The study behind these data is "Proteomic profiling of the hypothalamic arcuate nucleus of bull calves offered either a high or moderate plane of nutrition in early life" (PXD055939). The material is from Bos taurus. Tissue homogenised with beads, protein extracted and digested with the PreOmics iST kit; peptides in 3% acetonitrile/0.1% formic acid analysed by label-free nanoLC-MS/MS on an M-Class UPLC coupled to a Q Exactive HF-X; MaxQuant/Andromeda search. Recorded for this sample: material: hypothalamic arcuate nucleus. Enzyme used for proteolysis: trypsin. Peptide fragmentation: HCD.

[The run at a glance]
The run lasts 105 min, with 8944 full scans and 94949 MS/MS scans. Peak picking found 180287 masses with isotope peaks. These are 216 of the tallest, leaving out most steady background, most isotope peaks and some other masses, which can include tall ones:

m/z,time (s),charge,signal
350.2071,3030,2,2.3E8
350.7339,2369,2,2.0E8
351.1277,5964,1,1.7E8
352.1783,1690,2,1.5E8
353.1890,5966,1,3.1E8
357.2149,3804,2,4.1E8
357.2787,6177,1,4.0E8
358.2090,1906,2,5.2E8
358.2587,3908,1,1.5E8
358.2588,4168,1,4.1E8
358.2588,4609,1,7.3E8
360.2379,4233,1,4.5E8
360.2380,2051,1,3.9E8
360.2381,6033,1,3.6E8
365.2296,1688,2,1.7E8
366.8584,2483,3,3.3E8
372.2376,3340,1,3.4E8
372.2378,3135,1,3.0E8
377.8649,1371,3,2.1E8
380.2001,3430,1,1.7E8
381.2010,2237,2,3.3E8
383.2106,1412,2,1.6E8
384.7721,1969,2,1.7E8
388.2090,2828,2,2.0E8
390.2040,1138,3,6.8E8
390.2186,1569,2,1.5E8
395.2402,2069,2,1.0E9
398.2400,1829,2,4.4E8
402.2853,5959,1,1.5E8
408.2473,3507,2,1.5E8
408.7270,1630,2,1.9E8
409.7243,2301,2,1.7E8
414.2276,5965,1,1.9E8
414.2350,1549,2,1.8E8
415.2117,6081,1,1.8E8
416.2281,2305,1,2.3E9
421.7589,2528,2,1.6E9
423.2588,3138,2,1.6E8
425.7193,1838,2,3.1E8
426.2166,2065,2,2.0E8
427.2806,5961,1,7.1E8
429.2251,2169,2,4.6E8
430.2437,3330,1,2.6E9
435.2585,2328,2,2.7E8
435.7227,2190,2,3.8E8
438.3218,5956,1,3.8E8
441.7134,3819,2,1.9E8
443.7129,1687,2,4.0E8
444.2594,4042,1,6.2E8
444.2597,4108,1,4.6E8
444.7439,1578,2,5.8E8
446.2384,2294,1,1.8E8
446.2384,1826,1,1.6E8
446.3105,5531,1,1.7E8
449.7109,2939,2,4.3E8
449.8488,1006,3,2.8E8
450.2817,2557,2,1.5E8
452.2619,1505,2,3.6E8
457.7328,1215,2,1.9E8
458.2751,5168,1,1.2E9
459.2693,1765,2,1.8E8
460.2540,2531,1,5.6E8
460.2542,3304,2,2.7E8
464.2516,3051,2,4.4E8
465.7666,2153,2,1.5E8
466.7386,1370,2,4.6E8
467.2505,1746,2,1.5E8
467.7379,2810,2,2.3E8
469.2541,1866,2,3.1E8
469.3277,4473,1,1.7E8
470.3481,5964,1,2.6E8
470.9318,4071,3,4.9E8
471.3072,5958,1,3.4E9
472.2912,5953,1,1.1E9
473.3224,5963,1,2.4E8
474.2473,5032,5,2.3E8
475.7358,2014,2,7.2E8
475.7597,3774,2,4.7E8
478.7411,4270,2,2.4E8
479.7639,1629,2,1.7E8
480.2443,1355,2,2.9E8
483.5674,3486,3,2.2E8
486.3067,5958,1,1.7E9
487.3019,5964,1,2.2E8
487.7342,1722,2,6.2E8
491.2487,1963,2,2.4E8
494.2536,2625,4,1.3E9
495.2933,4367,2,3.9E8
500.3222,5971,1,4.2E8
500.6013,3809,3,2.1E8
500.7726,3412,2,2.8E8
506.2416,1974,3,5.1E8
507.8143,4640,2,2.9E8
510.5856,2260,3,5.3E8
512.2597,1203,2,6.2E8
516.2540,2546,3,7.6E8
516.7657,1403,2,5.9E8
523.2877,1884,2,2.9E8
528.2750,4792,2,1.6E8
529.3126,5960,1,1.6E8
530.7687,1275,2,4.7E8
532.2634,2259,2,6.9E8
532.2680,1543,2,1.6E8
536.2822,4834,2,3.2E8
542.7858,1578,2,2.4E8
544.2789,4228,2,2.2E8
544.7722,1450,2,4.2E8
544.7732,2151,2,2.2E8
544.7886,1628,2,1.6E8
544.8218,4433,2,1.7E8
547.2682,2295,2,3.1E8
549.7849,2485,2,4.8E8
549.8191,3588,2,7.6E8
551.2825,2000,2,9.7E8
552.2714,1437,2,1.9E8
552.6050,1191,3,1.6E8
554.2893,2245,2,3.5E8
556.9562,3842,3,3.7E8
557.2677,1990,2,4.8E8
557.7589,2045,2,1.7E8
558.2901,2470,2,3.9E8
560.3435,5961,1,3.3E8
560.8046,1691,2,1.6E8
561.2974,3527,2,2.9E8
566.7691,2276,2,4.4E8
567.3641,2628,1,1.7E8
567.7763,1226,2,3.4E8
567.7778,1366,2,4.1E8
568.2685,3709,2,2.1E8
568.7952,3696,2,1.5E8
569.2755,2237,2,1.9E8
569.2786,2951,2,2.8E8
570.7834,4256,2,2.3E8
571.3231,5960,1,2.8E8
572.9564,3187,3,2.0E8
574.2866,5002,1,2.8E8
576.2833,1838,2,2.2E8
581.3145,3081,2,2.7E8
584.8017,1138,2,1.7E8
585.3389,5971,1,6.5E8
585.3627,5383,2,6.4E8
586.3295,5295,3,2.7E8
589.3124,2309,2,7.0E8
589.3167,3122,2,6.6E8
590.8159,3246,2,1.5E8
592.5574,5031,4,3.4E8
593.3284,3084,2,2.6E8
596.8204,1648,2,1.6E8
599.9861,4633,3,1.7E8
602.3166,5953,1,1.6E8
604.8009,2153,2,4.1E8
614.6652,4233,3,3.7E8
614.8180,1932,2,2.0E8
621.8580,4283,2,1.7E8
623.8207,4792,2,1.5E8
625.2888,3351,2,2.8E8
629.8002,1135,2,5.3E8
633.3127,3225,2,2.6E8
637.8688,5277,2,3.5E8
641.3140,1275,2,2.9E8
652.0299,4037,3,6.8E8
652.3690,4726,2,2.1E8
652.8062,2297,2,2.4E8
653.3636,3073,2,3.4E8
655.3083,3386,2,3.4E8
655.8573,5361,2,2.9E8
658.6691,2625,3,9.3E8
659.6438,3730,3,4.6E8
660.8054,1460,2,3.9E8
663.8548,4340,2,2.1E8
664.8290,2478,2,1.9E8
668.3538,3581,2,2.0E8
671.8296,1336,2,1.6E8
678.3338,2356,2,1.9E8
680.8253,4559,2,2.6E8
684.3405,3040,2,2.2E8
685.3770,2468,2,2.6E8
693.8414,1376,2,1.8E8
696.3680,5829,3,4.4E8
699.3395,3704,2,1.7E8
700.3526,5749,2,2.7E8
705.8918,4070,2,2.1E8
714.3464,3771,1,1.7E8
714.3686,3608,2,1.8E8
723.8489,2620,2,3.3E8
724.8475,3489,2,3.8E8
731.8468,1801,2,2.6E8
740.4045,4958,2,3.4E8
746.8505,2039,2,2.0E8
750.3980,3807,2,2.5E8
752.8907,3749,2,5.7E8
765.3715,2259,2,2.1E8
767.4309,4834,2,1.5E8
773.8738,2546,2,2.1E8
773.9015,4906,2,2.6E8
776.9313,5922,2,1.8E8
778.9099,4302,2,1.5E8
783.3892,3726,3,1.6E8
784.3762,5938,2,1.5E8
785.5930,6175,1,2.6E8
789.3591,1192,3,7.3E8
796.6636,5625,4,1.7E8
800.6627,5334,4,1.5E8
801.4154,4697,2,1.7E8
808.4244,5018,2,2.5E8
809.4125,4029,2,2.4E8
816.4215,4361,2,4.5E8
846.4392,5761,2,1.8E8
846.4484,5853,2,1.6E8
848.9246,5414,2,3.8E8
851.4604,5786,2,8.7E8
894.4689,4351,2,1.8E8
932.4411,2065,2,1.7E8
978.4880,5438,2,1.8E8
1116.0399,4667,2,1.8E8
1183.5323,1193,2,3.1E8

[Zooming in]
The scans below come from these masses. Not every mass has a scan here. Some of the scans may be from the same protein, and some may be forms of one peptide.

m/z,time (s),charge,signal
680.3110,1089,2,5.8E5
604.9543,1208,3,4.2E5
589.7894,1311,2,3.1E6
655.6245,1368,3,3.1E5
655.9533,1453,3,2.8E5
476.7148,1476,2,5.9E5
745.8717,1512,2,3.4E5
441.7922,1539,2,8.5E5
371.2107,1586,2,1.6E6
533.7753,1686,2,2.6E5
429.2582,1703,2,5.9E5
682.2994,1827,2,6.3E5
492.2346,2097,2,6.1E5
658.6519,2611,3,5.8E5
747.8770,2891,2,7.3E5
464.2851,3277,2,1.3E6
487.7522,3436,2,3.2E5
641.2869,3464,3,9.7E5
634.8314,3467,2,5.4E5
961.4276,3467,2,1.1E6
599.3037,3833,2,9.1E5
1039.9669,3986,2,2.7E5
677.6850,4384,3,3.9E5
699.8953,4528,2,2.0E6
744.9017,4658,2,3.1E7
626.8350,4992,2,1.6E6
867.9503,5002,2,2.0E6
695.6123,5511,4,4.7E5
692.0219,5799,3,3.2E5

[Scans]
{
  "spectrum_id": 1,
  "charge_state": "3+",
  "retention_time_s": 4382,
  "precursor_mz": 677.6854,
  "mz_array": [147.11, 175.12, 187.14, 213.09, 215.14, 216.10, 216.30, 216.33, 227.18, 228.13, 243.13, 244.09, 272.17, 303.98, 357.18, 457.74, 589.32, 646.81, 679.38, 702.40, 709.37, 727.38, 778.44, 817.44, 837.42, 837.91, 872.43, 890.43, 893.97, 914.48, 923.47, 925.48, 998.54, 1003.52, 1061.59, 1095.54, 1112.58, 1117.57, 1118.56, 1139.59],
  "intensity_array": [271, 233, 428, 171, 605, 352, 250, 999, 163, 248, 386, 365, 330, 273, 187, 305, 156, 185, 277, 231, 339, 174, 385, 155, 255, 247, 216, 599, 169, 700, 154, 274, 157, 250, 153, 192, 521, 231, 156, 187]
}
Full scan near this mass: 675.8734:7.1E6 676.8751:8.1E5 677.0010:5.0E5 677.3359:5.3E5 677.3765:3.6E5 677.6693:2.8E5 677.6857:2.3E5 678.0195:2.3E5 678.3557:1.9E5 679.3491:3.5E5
Interpretation: EQERLAYINPDLALEEK
Reliability: secure, 99%
Protein: Stress-induced-phosphoprotein 1 (STIP1, Q3ZBZ8)
Peak assignments: y(1) (147.11) | y(8)^2+ (457.74) | y(5) (589.32) | y(6) (702.40) | b(6)-H2O (709.37) | b(6) (727.38) | y(7) (817.44) | b(7)-H2O (872.43) | b(7) (890.43) | y(8) (914.48) | b(8) (1003.52)
Further peaks fit a co-eluting peptide: IENGYVEYLVR [z=2] - y(1) (175.12) | b(2) (243.13) | b(3) (357.18) | y(5) (679.38) | y(6) (778.44) | y(9) (1112.58)

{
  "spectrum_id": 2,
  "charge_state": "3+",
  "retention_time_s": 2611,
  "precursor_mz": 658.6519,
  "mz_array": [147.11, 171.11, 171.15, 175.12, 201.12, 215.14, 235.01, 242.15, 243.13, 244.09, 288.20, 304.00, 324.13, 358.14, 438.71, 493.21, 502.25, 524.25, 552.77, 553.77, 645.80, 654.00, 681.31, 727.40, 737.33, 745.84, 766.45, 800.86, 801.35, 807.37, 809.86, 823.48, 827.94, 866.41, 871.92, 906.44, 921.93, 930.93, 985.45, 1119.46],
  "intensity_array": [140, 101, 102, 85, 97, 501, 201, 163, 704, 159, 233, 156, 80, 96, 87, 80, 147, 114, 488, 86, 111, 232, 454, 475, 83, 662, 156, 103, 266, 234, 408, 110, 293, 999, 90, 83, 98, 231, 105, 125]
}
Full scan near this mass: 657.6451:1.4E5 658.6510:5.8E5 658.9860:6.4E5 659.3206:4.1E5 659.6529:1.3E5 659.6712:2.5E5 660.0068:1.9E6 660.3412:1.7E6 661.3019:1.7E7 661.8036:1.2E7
Interpretation: LELQEAQDQC[Carbamidomethyl]RDAELR
Reliability: secure, 99%
Protein: CAP-Gly domain containing linker protein 2 (CLIP2, A0A3Q1N033)
Peak assignments: y(1) (175.12) | a(2) (215.14) | internal LQ (242.15) | b(2) (243.13) | internal QD (244.09) | y(2) (288.20) | y(8)^2+ (524.25) | y(10)^2+ (645.80) | y(11)^2+ (681.31) | y(12)-NH3^2+ (737.33) | y(12)^2+ (745.84) | y(13)-H2O^2+ (800.86) | y(13)-NH3^2+ (801.35) | y(13)^2+ (809.86) | y(14)^2+ (866.41) | y(15)-H2O^2+ (921.93) | y(15)^2+ (930.93)

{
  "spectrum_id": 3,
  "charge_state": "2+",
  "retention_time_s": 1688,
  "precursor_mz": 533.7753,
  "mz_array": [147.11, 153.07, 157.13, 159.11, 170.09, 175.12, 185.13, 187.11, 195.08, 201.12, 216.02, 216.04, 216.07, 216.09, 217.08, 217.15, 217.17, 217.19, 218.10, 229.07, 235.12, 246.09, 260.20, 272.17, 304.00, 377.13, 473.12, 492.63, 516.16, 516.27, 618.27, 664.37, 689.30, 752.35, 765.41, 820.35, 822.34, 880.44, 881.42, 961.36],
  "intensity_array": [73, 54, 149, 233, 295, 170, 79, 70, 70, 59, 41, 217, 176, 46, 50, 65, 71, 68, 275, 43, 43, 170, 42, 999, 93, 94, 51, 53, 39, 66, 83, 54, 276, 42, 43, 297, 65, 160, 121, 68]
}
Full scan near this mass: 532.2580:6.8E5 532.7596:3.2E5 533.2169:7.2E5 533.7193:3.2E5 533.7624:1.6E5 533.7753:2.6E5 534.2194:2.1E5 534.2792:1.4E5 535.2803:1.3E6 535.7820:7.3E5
Interpretation: SVDTGPVYTK
Reliability: probable, 90%
Protein: Diphthine--ammonia ligase (DPH6, Q2HJF5)
Peak assignments: y(1) (147.11) | a(2) (159.11) | b(2) (187.11) | y(6) (664.37) | y(7) (765.41) | y(8) (880.44)
Further peaks fit a co-eluting peptide: NMMAAC[Carbamidomethyl]DPR [z=2] - y(1) (175.12) | b(2) (246.09) | y(2) (272.17) | b(3) (377.13) | y(5) (618.27) | y(6) (689.30) | y(7) (820.35)

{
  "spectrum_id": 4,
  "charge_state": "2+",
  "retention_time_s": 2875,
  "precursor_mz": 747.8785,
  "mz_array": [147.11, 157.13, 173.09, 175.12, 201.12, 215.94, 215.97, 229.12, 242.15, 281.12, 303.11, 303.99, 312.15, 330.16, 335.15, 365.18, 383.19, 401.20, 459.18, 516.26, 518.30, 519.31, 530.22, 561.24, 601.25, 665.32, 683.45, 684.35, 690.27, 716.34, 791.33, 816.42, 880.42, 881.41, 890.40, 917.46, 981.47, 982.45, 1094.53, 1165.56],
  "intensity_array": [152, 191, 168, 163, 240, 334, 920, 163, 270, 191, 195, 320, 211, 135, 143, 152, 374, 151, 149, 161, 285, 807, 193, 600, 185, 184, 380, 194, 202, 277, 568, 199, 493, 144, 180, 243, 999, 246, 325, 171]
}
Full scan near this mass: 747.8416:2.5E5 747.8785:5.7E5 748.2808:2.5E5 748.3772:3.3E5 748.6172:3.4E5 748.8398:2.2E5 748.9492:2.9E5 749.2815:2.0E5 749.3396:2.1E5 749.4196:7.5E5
Interpretation: EVTALTSQTEM[Oxidation]LR
Reliability: secure, 99%
Protein: CAP-Gly domain containing linker protein 2 (CLIP2, A0A3Q1N033)
Peak assignments: y(1) (175.12) | a(2) (201.12) | b(2) (229.12) | b(3)-H2O (312.15) | b(3) (330.16) | b(4)-H2O (383.19) | b(4) (401.20) | y(5) (665.32) | b(7)-H2O (684.35) | y(7)-CH4SO (816.42) | y(7) (880.42) | y(8)-CH4SO (917.46) | y(8) (981.47) | y(9) (1094.53) | y(10) (1165.56)

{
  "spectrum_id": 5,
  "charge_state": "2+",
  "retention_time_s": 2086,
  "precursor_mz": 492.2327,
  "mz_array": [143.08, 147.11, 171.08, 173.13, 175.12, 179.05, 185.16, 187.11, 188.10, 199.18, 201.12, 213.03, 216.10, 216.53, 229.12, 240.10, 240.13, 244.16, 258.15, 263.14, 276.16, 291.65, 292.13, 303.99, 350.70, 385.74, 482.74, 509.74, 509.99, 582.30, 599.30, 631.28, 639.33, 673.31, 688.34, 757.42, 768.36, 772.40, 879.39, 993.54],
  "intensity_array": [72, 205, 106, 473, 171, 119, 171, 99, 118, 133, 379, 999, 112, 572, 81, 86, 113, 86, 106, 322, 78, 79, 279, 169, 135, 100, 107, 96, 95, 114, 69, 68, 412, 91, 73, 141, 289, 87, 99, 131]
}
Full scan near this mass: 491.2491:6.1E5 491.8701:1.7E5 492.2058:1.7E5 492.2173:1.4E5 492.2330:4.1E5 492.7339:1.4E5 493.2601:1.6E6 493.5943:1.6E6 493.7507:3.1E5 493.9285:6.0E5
Interpretation: NTEGPYFR
Reliability: probable, 95%
Protein: ADAM metallopeptidase domain 22 (ADAM22, F1MY31)
Peak assignments: y(1) (175.12) | a(2) (188.10) | b(2) (216.10) | y(4)^2+ (291.65) | y(4) (582.30) | y(5) (639.33) | y(6) (768.36)

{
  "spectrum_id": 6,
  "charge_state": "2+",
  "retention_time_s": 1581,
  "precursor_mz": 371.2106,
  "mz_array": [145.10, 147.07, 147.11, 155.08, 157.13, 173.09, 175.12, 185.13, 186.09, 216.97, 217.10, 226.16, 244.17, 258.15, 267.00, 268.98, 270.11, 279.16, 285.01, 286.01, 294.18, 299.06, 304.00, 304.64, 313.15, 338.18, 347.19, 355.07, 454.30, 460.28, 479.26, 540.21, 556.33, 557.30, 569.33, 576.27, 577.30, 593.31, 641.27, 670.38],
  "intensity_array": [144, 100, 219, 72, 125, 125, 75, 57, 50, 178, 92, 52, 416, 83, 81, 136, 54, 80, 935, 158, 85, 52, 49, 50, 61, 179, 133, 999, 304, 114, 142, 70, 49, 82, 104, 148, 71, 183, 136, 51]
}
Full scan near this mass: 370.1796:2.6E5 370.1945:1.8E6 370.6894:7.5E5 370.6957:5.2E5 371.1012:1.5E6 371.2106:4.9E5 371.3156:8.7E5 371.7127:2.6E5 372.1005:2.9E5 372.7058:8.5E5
Interpretation: ATDPLPK
Reliability: secure, 98%
Protein: Glycine amidinotransferase, mitochondrial (GATM, Q2HJ74)
Peak assignments: a(2) (145.10) | y(1) (147.11) | b(2)-H2O (155.08) | b(2) (173.09) | y(2)-H2O (226.16) | y(2) (244.17) | b(3)-H2O (270.11) | y(4) (454.30) | y(5) (569.33) | b(6)-H2O (577.30) | y(6) (670.38)

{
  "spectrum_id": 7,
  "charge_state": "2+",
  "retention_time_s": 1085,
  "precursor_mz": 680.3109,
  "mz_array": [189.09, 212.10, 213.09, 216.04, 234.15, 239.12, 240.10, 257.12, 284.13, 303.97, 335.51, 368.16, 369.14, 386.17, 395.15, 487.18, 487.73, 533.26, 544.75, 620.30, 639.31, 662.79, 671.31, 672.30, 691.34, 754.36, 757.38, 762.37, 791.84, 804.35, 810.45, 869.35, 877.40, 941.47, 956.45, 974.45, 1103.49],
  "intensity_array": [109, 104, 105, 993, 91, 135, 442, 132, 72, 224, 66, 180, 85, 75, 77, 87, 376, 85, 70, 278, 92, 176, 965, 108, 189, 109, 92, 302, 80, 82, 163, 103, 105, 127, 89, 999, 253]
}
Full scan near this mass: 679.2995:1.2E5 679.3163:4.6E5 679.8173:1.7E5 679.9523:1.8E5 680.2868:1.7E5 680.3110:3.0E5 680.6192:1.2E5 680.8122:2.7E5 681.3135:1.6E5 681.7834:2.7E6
Interpretation: QQEPDAASTAGER
Reliability: secure, 99%
Protein: Proton myo-inositol cotransporter (SLC2A13, E1BML6)
Peak assignments: internal ST (189.09) | internal PD (213.09) | b(2)-H2O (239.12) | b(2)-NH3 (240.10) | b(2) (257.12) | b(3)-H2O (368.16) | b(3)-NH3 (369.14) | b(3) (386.17) | y(10)^2+ (487.73) | y(5) (533.26) | y(6) (620.30) | precursor-H2O^2+ (671.31) | y(7) (691.34) | y(8) (762.37) | y(9) (877.40) | y(10)-H2O (956.45) | y(10) (974.45) | y(11) (1103.49)

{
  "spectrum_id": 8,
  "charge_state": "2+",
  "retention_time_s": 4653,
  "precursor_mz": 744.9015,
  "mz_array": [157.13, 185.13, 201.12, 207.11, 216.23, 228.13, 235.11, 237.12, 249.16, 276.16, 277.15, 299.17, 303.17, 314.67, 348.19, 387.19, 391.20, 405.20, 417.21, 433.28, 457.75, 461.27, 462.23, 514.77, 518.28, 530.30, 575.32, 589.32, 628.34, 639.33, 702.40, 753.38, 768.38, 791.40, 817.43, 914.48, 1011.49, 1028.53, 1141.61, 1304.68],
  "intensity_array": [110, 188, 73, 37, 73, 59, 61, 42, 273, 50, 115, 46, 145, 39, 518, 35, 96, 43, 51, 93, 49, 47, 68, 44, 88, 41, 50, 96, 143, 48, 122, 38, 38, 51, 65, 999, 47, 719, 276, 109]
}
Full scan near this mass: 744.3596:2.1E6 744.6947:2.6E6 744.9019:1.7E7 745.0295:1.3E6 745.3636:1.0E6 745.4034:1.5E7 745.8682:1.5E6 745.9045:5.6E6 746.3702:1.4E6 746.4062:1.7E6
Against scan 1, this peptide measures about 542.25 Da lighter. Shared peaks include scan 1's y(5), y(6), y(7), y(8) and y(8)^2+. Moved by the same mass: scan 1's b(6) to 185.13 (b(2) here), b(7) to 348.19 (b(3) here), b(8) to 461.27 (b(4) here).
Interpretation: LAYINPDLALEEK
Reliability: secure, 99%
Protein: Stress-induced-phosphoprotein 1 (STIP1, Q3ZBZ8)
Peak assignments: a(2) (157.13) | b(2) (185.13) | internal AY-CO (207.11) | internal IN (228.13) | internal AY (235.11) | internal YI-CO (249.16) | y(2) (276.16) | internal YI (277.15) | b(3) (348.19) | y(3)-H2O (387.19) | internal YIN (391.20) | y(3) (405.20) | a(4) (433.28) | y(8)^2+ (457.75) | b(4) (461.27) | y(9)^2+ (514.77) | y(4) (518.28) | b(5) (575.32) | y(5) (589.32) | internal PDLALE (639.33) | y(6) (702.40) | y(7) (817.43) | y(8) (914.48) | y(9)-NH3 (1011.49) | y(9) (1028.53) | y(10) (1141.61) | y(11) (1304.68)

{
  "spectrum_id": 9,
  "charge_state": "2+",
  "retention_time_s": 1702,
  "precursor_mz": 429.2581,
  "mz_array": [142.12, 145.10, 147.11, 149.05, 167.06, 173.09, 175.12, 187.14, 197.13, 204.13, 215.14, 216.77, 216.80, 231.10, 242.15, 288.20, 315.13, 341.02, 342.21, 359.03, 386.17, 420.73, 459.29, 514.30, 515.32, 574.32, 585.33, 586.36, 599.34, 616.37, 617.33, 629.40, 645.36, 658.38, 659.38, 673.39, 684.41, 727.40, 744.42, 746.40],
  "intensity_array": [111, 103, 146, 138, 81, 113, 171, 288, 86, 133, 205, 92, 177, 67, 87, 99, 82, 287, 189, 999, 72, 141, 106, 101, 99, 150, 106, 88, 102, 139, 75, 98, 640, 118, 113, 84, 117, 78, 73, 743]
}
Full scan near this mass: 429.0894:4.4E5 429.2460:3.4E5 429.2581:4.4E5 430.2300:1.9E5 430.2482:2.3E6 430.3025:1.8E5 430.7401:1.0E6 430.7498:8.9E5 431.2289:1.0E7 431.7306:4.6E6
Interpretation: LQNEILK
Reliability: uncertain, 60%
Protein: Cytoskeleton associated protein 4 (CKAP4, F1ME65), if the peptide is right
Peak assignments: y(1) (147.11) | b(2) (242.15) | y(5)-NH3 (599.34) | y(5) (616.37) | y(6)-NH3 (727.40) | y(6) (744.42)

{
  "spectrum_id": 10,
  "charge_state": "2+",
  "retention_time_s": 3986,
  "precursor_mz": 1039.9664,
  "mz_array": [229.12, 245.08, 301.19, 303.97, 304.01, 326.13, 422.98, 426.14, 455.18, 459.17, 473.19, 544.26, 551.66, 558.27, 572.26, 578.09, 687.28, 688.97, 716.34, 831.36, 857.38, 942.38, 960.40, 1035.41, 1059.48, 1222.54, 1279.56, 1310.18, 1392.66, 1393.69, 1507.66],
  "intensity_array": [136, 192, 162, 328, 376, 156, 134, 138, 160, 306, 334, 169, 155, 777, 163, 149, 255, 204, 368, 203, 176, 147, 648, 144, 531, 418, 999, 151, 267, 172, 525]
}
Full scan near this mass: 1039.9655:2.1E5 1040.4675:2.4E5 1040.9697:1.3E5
Interpretation: LDEDVDLGYVEDGTPC[Carbamidomethyl]GPK
Reliability: secure, 99%
Protein: ADAM metallopeptidase domain 22 (ADAM22, F1MY31)
Peak assignments: b(2) (229.12) | internal DE (245.08) | y(3) (301.19) | b(4)-H2O (455.18) | internal DEDV (459.17) | b(4) (473.19) | a(5) (544.26) | y(5) (558.27) | b(5) (572.26) | b(6) (687.28) | y(7) (716.34) | y(8) (831.36) | b(8) (857.38) | y(9)-H2O (942.38) | y(9) (960.40) | y(10) (1059.48) | y(11) (1222.54) | y(12) (1279.56) | y(13) (1392.66) | y(14) (1507.66)

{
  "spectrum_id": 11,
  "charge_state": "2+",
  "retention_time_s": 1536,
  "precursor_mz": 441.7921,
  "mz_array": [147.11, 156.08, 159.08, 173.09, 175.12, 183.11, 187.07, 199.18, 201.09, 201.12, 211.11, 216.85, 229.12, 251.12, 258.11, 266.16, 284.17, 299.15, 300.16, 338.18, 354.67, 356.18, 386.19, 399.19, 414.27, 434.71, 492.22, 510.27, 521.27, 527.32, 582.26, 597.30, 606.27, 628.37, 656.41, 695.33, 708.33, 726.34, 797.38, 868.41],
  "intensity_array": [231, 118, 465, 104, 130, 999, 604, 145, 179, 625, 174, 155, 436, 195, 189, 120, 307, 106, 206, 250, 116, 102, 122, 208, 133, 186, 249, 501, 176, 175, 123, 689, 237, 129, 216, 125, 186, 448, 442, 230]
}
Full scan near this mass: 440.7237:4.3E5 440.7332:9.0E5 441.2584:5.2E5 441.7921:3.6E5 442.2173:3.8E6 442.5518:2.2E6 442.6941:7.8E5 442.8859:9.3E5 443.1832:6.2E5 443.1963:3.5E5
Interpretation: ILNKPGLK
Reliability: uncertain, 45%
Protein: Aldo-keto reductase family 1 member B1 (AKR1B1, P16116) (or a close relative), if the peptide is right
Peak assignments: y(1) (147.11) | a(2) (199.18) | y(4) (414.27) | y(6) (656.41)

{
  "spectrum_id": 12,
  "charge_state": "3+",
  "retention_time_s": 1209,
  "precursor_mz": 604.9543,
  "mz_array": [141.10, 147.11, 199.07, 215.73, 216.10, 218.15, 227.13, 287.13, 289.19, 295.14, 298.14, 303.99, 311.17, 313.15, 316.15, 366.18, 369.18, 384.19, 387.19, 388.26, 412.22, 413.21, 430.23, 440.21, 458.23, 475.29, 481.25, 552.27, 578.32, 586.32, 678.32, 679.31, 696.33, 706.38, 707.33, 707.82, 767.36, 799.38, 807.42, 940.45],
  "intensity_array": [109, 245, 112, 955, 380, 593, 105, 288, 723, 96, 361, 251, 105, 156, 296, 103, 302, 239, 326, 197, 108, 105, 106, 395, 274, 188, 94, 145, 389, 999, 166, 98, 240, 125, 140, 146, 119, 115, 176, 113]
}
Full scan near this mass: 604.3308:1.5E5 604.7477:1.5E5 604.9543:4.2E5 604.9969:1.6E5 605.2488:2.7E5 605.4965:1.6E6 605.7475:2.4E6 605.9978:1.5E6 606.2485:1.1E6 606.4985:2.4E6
Interpretation: SQAIGNSGSAN[Deamidated]GIHQQDK
Reliability: favoured, 80%
Protein: CAP-Gly domain containing linker protein 2 (CLIP2, A0A3Q1N033), if the peptide is right
Peak assignments: y(1) (147.11) | b(2)-NH3 (199.07) | b(2) (216.10) | b(3) (287.13) | y(7)^2+ (413.21) | b(5)-NH3 (440.21) | y(14)^2+ (707.33) | y(14)^2+ 13C (707.82) | b(16)-H2O^2+ (767.36) | y(16)^2+ (799.38) | y(7)-H2O (807.42) | y(8) (940.45)

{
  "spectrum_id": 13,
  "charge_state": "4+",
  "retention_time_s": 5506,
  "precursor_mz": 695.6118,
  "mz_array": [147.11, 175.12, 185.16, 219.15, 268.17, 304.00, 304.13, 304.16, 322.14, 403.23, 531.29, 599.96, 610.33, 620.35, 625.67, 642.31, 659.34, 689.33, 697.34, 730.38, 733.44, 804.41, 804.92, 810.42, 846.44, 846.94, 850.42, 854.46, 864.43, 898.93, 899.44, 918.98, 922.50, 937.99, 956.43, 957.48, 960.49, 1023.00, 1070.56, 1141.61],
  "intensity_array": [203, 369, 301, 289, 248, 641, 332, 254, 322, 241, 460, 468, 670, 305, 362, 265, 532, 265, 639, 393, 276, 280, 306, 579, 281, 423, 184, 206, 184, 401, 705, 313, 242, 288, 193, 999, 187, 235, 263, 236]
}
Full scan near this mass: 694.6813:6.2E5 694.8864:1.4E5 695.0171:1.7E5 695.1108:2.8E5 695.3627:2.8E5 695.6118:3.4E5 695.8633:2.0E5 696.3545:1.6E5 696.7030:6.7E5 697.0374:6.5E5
Interpretation: LQHQLISTEDALRDALDQAQQVER isolated at M+2
Reliability: probable, 90%
Protein: CAP-Gly domain containing linker protein 2 (CLIP2, A0A3Q1N033)
Peak assignments: y(1) (175.12) | y(2) (304.16) | y(3) (403.23) | y(4) (531.29) | b(5) (620.35) | y(5)-NH3 (642.31) | y(5) (659.34) | y(6) (730.38) | b(6) (733.44) | b(15)^2+ (846.44) | b(15)^2+ 13C (846.94) | y(15)^2+ (864.43) | y(8)-NH3 (956.43) | b(17)^2+ (960.49) | y(18)^2+ (1023.00)

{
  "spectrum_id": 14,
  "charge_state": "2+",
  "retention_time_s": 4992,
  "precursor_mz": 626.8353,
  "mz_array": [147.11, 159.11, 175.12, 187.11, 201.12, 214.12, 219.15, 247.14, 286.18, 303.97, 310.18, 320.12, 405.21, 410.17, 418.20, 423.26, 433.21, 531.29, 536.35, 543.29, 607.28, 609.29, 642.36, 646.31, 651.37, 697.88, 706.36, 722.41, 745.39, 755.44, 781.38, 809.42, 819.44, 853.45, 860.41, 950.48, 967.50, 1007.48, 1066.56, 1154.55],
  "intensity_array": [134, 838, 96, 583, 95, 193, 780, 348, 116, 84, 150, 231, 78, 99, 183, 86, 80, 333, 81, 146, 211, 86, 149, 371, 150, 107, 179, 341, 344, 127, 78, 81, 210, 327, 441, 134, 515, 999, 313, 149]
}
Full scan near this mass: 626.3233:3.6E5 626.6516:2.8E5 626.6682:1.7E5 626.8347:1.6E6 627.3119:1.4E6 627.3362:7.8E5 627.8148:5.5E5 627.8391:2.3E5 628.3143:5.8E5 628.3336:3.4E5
Interpretation: SVVNMADLIYK
Reliability: secure, 99%
Protein: ADAM metallopeptidase domain 22 (ADAM22, F1MY31)
Peak assignments: y(1) (147.11) | a(2) (159.11) | b(2) (187.11) | b(3) (286.18) | y(2) (310.18) | y(3) (423.26) | y(4) (536.35) | y(5) (651.37) | y(6) (722.41) | y(7) (853.45) | y(8) (967.50) | y(9) (1066.56)
Further peaks fit a co-eluting peptide: VFFDVDIGGER [z=2] - y(1) (175.12) | b(2) (247.14) | y(4) (418.20) | y(5) (531.29) | y(6) (646.31) | y(7) (745.39) | y(8) (860.41) | y(9) (1007.48) | y(10) (1154.55)

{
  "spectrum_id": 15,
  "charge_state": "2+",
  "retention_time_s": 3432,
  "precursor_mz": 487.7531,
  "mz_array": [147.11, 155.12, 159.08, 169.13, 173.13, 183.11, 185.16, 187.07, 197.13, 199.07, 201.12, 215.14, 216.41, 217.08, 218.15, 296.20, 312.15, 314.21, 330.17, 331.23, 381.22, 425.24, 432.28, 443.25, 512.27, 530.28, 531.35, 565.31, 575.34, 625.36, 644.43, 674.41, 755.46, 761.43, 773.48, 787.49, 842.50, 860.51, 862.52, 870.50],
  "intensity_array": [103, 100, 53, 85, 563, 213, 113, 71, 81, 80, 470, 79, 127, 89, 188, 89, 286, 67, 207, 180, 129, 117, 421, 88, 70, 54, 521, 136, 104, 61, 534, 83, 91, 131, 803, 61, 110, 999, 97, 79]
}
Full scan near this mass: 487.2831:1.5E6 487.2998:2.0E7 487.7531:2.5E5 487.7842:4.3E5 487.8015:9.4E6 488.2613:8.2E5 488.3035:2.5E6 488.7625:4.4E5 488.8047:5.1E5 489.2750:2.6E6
Interpretation: unidentified
Some peaks fit a peptide that may have been co-isolated: LSEIVTLAK [z=2] - y(1) (147.11) | b(2) (201.12) | y(2) (218.15) | b(3) (330.17) | y(3) (331.23) | y(4) (432.28) | b(4) (443.25) | y(5) (531.35) | y(6) (644.43) | y(7) (773.48) | y(8) (860.51)

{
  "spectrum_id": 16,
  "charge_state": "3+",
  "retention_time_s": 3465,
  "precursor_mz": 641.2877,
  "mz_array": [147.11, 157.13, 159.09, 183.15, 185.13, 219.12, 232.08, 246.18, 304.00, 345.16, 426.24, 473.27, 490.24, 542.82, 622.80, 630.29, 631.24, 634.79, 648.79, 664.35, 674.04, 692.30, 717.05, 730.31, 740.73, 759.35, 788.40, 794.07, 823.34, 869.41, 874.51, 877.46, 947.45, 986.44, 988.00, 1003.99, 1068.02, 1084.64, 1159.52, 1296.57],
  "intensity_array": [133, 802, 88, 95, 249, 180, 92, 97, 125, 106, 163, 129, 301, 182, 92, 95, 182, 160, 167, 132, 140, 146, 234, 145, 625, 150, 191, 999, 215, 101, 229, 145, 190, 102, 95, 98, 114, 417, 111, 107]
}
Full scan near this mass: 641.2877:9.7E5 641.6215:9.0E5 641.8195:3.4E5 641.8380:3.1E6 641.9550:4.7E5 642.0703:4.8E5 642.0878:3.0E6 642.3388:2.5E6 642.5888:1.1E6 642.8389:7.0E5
Interpretation: AM[Oxidation]ADPEVQQIMSDPAM[Oxidation]R
Reliability: probable, 90%
Protein: Stress-induced-phosphoprotein 1 (STIP1, Q3ZBZ8)
Peak assignments: y(4)-CH4SO (426.24) | y(4) (490.24) | b(6) (631.24) | y(6) (692.30) | b(7) (730.31) | y(7)-CH4SO (759.35) | y(7) (823.34)

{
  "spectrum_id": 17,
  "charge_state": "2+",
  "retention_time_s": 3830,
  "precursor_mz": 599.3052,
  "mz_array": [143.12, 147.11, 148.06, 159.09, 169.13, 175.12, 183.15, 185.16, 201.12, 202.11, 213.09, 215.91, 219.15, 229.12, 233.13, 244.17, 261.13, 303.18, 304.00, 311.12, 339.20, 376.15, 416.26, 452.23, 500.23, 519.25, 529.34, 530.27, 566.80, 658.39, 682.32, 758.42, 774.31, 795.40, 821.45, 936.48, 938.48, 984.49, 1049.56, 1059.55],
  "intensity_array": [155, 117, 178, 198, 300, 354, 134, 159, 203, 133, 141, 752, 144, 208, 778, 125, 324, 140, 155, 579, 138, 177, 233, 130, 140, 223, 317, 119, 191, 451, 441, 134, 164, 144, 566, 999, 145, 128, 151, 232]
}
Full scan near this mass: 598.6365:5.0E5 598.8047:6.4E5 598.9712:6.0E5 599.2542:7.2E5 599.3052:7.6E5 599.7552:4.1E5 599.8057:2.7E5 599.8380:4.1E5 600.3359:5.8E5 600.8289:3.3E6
Interpretation: M[Oxidation]LDYELLQR isolated at M+1
Reliability: secure, 99%
Protein: CAP-Gly domain containing linker protein 2 (CLIP2, A0A3Q1N033)
Peak assignments: y(1) (175.12) | internal LD-CO (201.12) | internal LD (229.12) | a(2) (233.13) | b(2) (261.13) | y(2) (303.18) | b(3) (376.15) | y(3) (416.26) | y(4) (529.34) | precursor-CH4SO^2+ (566.80) | y(5) (658.39) | y(6) (821.45) | y(7) (936.48) | y(8) (1049.56)

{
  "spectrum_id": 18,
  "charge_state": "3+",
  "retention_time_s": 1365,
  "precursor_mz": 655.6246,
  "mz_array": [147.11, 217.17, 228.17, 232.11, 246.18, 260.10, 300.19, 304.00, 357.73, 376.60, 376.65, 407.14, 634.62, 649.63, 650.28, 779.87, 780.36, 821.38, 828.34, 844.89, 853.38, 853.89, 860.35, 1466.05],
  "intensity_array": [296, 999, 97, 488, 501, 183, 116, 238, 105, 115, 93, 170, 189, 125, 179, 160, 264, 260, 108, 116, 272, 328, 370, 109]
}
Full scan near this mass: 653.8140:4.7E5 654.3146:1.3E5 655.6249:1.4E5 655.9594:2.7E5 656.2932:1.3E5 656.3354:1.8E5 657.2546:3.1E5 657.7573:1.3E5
Interpretation: C[Carbamidomethyl]VM[Oxidation]AQYNRHDSPEDVK
Reliability: probable, 90%
Protein: Stress-induced-phosphoprotein 1 (STIP1, Q3ZBZ8)
Peak assignments: y(1) (147.11) | y(2)-H2O (228.17) | a(2) (232.11) | y(2) (246.18) | b(2) (260.10) | b(3) (407.14) | precursor-H2O^3+ (649.63) | y(13)^2+ (779.87) | y(14)-CH4SO^2+ (821.38) | y(14)-NH3^2+ (844.89) | y(14)^2+ (853.38) | y(14)^2+ 13C (853.89) | b(14)^2+ (860.35)

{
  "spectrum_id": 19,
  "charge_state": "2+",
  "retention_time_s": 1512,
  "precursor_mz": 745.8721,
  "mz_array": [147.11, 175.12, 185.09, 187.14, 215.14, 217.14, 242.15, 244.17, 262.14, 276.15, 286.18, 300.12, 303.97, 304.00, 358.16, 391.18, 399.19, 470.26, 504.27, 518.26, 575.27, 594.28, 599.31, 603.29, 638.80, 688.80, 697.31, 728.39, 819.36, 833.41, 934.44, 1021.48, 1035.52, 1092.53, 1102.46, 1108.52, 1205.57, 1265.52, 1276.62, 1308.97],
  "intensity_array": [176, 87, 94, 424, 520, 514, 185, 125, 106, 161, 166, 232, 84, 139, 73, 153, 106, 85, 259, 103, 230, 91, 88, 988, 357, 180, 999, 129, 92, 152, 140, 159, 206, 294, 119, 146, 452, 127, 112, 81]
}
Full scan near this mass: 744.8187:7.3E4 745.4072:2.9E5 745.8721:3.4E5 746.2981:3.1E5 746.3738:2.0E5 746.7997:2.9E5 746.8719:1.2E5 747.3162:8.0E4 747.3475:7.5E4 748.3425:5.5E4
Interpretation: TLAPSSTSSSGAEAPK
Reliability: secure, 99%
Protein: Spalt like transcription factor 2 (SALL2, A0A3Q1N9X4)
Peak assignments: y(1) (147.11) | internal PS (185.09) | a(2) (187.14) | b(2) (215.14) | y(2) (244.17) | b(3) (286.18) | b(5) (470.26) | y(13)-H2O^2+ (594.28) | y(13)^2+ (603.29) | y(14)^2+ (638.80) | y(9) (833.41) | y(10) (934.44) | y(11) (1021.48) | y(12) (1108.52) | y(13) (1205.57) | y(14) (1276.62)

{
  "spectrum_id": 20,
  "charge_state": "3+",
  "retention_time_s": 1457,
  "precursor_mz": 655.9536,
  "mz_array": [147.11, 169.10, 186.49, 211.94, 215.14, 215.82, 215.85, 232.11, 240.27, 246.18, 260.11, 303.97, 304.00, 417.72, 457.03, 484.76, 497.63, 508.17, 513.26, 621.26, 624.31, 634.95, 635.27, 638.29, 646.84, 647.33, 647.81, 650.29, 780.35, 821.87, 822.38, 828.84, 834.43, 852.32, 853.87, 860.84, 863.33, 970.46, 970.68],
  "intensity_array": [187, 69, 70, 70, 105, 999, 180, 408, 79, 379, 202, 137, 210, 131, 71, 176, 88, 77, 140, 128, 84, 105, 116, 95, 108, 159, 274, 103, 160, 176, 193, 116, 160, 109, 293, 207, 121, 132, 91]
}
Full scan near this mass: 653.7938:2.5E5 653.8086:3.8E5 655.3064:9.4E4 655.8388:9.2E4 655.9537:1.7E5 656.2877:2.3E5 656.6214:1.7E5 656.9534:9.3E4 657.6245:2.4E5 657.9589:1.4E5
Interpretation: C[Carbamidomethyl]VM[Oxidation]AQYN[Deamidated]RHDSPEDVK
Reliability: uncertain, 45%
Lower-ranked matches: C[Carbamidomethyl]VM[Oxidation]AQ[Deamidated]YNRHDSPEDVK - outside chance, 15%
Protein: Stress-induced-phosphoprotein 1 (STIP1, Q3ZBZ8), if the peptide is right
Peak assignments (first sequence): y(1) (147.11) | a(2) (232.11) | y(2) (246.18) | b(2) (260.11) | y(13)^2+ (780.35) | y(14)-CH4SO^2+ (821.87) | b(14)-NH3^2+ (852.32) | y(14)^2+ (853.87) | b(14)^2+ (860.84)

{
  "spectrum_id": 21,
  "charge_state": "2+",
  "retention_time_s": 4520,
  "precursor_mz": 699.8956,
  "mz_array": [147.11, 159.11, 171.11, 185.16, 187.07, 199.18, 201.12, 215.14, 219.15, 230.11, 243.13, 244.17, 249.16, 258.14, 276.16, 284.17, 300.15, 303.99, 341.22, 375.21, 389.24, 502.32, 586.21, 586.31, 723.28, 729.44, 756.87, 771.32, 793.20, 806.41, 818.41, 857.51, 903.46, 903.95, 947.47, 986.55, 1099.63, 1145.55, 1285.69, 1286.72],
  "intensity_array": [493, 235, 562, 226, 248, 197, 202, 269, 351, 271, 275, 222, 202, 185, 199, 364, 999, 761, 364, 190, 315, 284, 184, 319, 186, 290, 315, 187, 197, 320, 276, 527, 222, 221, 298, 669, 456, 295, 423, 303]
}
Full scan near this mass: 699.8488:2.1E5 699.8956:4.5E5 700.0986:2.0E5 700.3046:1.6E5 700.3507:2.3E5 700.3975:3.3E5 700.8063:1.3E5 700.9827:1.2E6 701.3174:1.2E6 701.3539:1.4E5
Interpretation: IGELEQNLLLEK
Reliability: secure, 99%
Protein: CAP-Gly domain containing linker protein 2 (CLIP2, A0A3Q1N033)
Peak assignments: y(1) (147.11) | b(2) (171.11) | internal GE (187.07) | internal EL-CO (215.14) | internal EL (243.13) | y(2)-H2O (258.14) | y(2) (276.16) | b(3) (300.15) | internal NLL (341.22) | y(3) (389.24) | y(4) (502.32) | y(6) (729.44) | y(7) (857.51) | y(8) (986.55) | y(9) (1099.63) | y(11) (1285.69)

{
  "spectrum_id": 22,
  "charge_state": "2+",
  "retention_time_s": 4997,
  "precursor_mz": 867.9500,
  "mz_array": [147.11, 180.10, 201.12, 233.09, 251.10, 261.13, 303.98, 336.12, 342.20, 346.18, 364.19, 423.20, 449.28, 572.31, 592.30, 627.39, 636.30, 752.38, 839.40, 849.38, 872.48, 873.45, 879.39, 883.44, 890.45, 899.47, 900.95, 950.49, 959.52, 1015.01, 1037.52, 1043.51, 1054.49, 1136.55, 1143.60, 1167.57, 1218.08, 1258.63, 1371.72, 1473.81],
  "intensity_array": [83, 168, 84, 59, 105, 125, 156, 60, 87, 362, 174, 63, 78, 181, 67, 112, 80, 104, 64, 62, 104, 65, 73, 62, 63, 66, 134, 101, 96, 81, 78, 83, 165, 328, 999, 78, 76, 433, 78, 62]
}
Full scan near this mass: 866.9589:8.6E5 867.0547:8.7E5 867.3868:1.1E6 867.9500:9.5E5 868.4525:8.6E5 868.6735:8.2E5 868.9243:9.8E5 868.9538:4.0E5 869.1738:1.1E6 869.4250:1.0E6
Interpretation: YSLIDPSSSSAPELLR
Reliability: probable, 90%
Protein: CAP-Gly domain containing linker protein 2 (CLIP2, A0A3Q1N033)
Peak assignments: internal SL (201.12) | b(2)-H2O (233.09) | b(2) (251.10) | internal LID (342.20) | b(3)-H2O (346.18) | b(3) (364.19) | y(11)^2+ (572.31) | b(5) (592.30) | y(5) (627.39) | y(8) (872.48) | y(9) (959.52) | y(11) (1143.60) | y(12) (1258.63) | y(13) (1371.72)

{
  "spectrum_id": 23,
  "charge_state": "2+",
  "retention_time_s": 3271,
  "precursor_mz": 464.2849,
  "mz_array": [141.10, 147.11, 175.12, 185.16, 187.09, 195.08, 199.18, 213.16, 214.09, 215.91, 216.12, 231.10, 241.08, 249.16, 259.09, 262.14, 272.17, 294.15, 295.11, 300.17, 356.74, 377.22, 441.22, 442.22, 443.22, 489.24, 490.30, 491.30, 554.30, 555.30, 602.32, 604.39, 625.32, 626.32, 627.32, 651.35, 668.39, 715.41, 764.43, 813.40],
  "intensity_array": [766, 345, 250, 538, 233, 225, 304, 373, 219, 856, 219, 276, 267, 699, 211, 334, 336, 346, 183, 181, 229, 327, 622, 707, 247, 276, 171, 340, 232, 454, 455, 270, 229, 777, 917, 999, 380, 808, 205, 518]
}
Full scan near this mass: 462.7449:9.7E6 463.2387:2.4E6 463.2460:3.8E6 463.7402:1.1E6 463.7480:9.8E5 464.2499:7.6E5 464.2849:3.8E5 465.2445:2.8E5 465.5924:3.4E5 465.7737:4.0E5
Interpretation: VLLLEANR
Reliability: secure, 99%
Protein: CAP-Gly domain containing linker protein 2 (CLIP2, A0A3Q1N033)
Peak assignments: y(1) (175.12) | a(2) (185.16) | b(2) (213.16) | y(4) (489.24) | y(5) (602.32) | y(6) (715.41)

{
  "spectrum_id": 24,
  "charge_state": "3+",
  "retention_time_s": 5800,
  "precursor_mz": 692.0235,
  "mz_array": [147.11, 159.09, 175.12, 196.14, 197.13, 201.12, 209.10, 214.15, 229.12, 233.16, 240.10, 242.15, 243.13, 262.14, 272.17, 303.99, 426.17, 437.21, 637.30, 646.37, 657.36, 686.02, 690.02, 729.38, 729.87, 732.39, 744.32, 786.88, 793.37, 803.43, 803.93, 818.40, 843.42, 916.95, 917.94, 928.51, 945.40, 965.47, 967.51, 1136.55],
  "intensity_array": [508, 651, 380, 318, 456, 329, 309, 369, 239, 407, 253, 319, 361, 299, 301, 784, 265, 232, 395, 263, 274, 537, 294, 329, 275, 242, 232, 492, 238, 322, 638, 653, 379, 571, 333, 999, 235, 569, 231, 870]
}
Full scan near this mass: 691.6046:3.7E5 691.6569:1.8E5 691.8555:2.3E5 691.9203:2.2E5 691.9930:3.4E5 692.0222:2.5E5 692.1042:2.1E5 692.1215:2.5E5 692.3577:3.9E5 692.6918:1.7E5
Interpretation: QLFLDAIHPTEAIFSEDK
Reliability: probable, 90%
Protein: HMG box transcription factor BBX (BBX, F1MYS0)
Peak assignments: y(1) (147.11) | a(2) (214.15) | b(2) (242.15) | y(2) (262.14) | internal DAIH (437.21) | y(11)^2+ (637.30) | precursor-H2O^3+ (686.02) | y(14)^2+ (786.88) | y(15)^2+ (843.42) | y(16)^2+ (916.95) | y(10) (1136.55)

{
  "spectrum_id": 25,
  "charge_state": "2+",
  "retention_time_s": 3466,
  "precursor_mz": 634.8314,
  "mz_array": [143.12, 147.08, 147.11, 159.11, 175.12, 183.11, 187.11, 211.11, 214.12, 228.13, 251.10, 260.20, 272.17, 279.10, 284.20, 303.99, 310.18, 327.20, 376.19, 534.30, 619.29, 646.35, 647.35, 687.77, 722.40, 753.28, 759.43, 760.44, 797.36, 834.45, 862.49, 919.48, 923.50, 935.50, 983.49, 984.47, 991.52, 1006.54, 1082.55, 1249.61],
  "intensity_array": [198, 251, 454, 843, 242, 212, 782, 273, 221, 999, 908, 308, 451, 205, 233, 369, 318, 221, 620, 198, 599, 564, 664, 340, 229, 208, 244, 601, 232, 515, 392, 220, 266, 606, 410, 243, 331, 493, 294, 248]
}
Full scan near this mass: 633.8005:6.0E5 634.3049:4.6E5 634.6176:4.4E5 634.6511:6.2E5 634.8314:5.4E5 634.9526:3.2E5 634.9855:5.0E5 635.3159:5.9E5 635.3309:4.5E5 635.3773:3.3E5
Against scan 14, the neutral mass is about 15.99 Da heavier. Recurring here: scan 14's b(2), y(1), y(2) and y(6). Shifted by that mass: scan 14's y(8) to 983.49, y(9) to 1082.55.
Interpretation: SVVNM[Oxidation]ADLIYK
Reliability: secure, 99%
Protein: ADAM metallopeptidase domain 22 (ADAM22, F1MY31)
Peak assignments: y(1) (147.11) | a(2) (159.11) | b(2) (187.11) | y(2) (310.18) | y(6) (722.40) | y(8)-CH4SO (919.48) | y(8) (983.49) | y(9) (1082.55)

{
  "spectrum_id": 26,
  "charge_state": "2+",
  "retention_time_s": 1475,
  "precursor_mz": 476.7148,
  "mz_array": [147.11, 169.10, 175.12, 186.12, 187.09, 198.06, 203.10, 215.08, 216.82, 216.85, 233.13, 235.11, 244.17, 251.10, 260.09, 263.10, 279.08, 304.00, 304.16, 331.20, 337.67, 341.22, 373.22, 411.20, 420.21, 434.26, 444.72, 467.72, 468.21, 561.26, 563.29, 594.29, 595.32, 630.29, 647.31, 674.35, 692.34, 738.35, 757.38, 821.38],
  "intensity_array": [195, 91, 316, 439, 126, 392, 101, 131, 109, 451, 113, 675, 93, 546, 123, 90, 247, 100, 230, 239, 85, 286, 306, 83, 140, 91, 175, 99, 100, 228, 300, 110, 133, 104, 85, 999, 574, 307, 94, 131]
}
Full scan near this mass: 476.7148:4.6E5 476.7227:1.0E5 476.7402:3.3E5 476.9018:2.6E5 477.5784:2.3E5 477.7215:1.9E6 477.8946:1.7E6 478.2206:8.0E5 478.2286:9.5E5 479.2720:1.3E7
Interpretation: MM[Oxidation]LEQER
Reliability: secure, 98%
Protein: Kinesin-like protein (KIF5B, A0A3Q1MXL6)
Peak assignments: y(1) (175.12) | b(2)-CH4SO (215.08) | b(2) (279.08) | y(2) (304.16) | y(5)^2+ (337.67) | y(6)^2+ (411.20) | precursor-CH4SO^2+ (444.72) | precursor-H2O^2+ (467.72) | y(4) (561.26) | y(5) (674.35) | y(6)-CH4SO (757.38) | y(6) (821.38)

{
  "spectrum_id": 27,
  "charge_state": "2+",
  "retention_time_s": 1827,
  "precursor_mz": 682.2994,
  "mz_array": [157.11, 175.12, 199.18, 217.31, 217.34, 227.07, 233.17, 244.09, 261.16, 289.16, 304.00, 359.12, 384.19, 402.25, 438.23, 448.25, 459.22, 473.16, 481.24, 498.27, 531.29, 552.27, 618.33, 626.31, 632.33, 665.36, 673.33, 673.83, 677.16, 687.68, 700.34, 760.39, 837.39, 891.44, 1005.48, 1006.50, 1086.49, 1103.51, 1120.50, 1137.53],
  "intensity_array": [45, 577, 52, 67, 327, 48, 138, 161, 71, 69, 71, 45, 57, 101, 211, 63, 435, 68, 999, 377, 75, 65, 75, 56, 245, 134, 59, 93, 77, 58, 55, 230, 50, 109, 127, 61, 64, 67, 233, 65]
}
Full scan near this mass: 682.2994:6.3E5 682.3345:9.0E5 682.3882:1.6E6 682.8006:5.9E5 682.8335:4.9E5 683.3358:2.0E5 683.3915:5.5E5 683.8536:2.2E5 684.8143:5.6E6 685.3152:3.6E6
Interpretation: DQDNMQTELNR
Reliability: secure, 99%
Protein: Kinesin-like protein (KIF5B, A0A3Q1MXL6)
Peak assignments: y(1)-H2O (157.11) | y(1) (175.12) | b(2)-NH3 (227.07) | b(2) (244.09) | y(2) (289.16) | b(3) (359.12) | y(3) (402.25) | b(4) (473.16) | y(4) (531.29) | y(5) (632.33) | y(6) (760.39) | y(7) (891.44) | y(8) (1005.48) | y(9) (1120.50)

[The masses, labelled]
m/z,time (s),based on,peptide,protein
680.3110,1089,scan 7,QQEPDAASTAGER,SLC2A13
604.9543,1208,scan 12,SQAIGNSGSAN[Deamidated]GIHQQDK (uncertain),"CLIP2, if the peptide is right"
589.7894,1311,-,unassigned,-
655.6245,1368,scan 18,C[Carbamidomethyl]VM[Oxidation]AQYNRHDSPEDVK,STIP1
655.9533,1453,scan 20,C[Carbamidomethyl]VM[Oxidation]AQYN[Deamidated]RHDSPEDVK (only a guess),"STIP1, if the peptide is right"
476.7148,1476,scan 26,MM[Oxidation]LEQER,KIF5B
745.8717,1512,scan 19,TLAPSSTSSSGAEAPK,SALL2
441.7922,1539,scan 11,ILNKPGLK (only a guess),"AKR1B1 (or a close relative), if the peptide is right"
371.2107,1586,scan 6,ATDPLPK,GATM
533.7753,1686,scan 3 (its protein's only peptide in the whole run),SVDTGPVYTK,DPH6 (rests on one peptide)
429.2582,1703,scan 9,LQNEILK (uncertain),"CKAP4, if the peptide is right"
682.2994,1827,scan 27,DQDNMQTELNR,KIF5B
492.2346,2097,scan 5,NTEGPYFR,ADAM22
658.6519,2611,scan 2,LELQEAQDQC[Carbamidomethyl]RDAELR,CLIP2
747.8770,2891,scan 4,EVTALTSQTEM[Oxidation]LR,CLIP2
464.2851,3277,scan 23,VLLLEANR,CLIP2
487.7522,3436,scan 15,unassigned,-
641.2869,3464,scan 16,AM[Oxidation]ADPEVQQIMSDPAM[Oxidation]R,STIP1
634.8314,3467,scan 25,SVVNM[Oxidation]ADLIYK,ADAM22
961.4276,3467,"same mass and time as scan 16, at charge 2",AM[Oxidation]ADPEVQQIMSDPAM[Oxidation]R,STIP1
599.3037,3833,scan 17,M[Oxidation]LDYELLQR isolated at M+1,CLIP2
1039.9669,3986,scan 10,LDEDVDLGYVEDGTPC[Carbamidomethyl]GPK,ADAM22
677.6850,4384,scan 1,EQERLAYINPDLALEEK,STIP1
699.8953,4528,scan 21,IGELEQNLLLEK,CLIP2
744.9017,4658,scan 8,LAYINPDLALEEK,STIP1
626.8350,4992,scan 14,SVVNMADLIYK,ADAM22
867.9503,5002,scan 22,YSLIDPSSSSAPELLR,CLIP2
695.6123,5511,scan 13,LQHQLISTEDALRDALDQAQQVER isolated at M+2,CLIP2
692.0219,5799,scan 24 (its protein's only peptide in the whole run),QLFLDAIHPTEAIFSEDK,BBX (rests on one peptide)

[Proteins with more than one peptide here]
- Scans 1, 8, 16 and 18: 4 peptides of Stress-induced-phosphoprotein 1 (STIP1, Q3ZBZ8). These scans cover residues 348-364, 471-486 and 489-505 of its 543 residues. Scan 20 may belong here too.
- Scans 2, 4, 13, 17, 21, 22 and 23: 7 peptides of CAP-Gly domain containing linker protein 2 (CLIP2, A0A3Q1N033). These scans cover residues 469-480, 715-730, 762-770, 837-849, 913-920 and 971-1010 of its 1047 residues. Scan 12 may belong here too.
- Scans 5, 10, 14 and 25: 3 peptides of ADAM metallopeptidase domain 22 (ADAM22, F1MY31). These scans cover residues 270-280, 644-662 and 912-919 of its 966 residues.
- Scans 26 and 27: 2 peptides of Kinesin-like protein (KIF5B, A0A3Q1MXL6). These scans cover residues 493-503 and 767-773 of its 990 residues.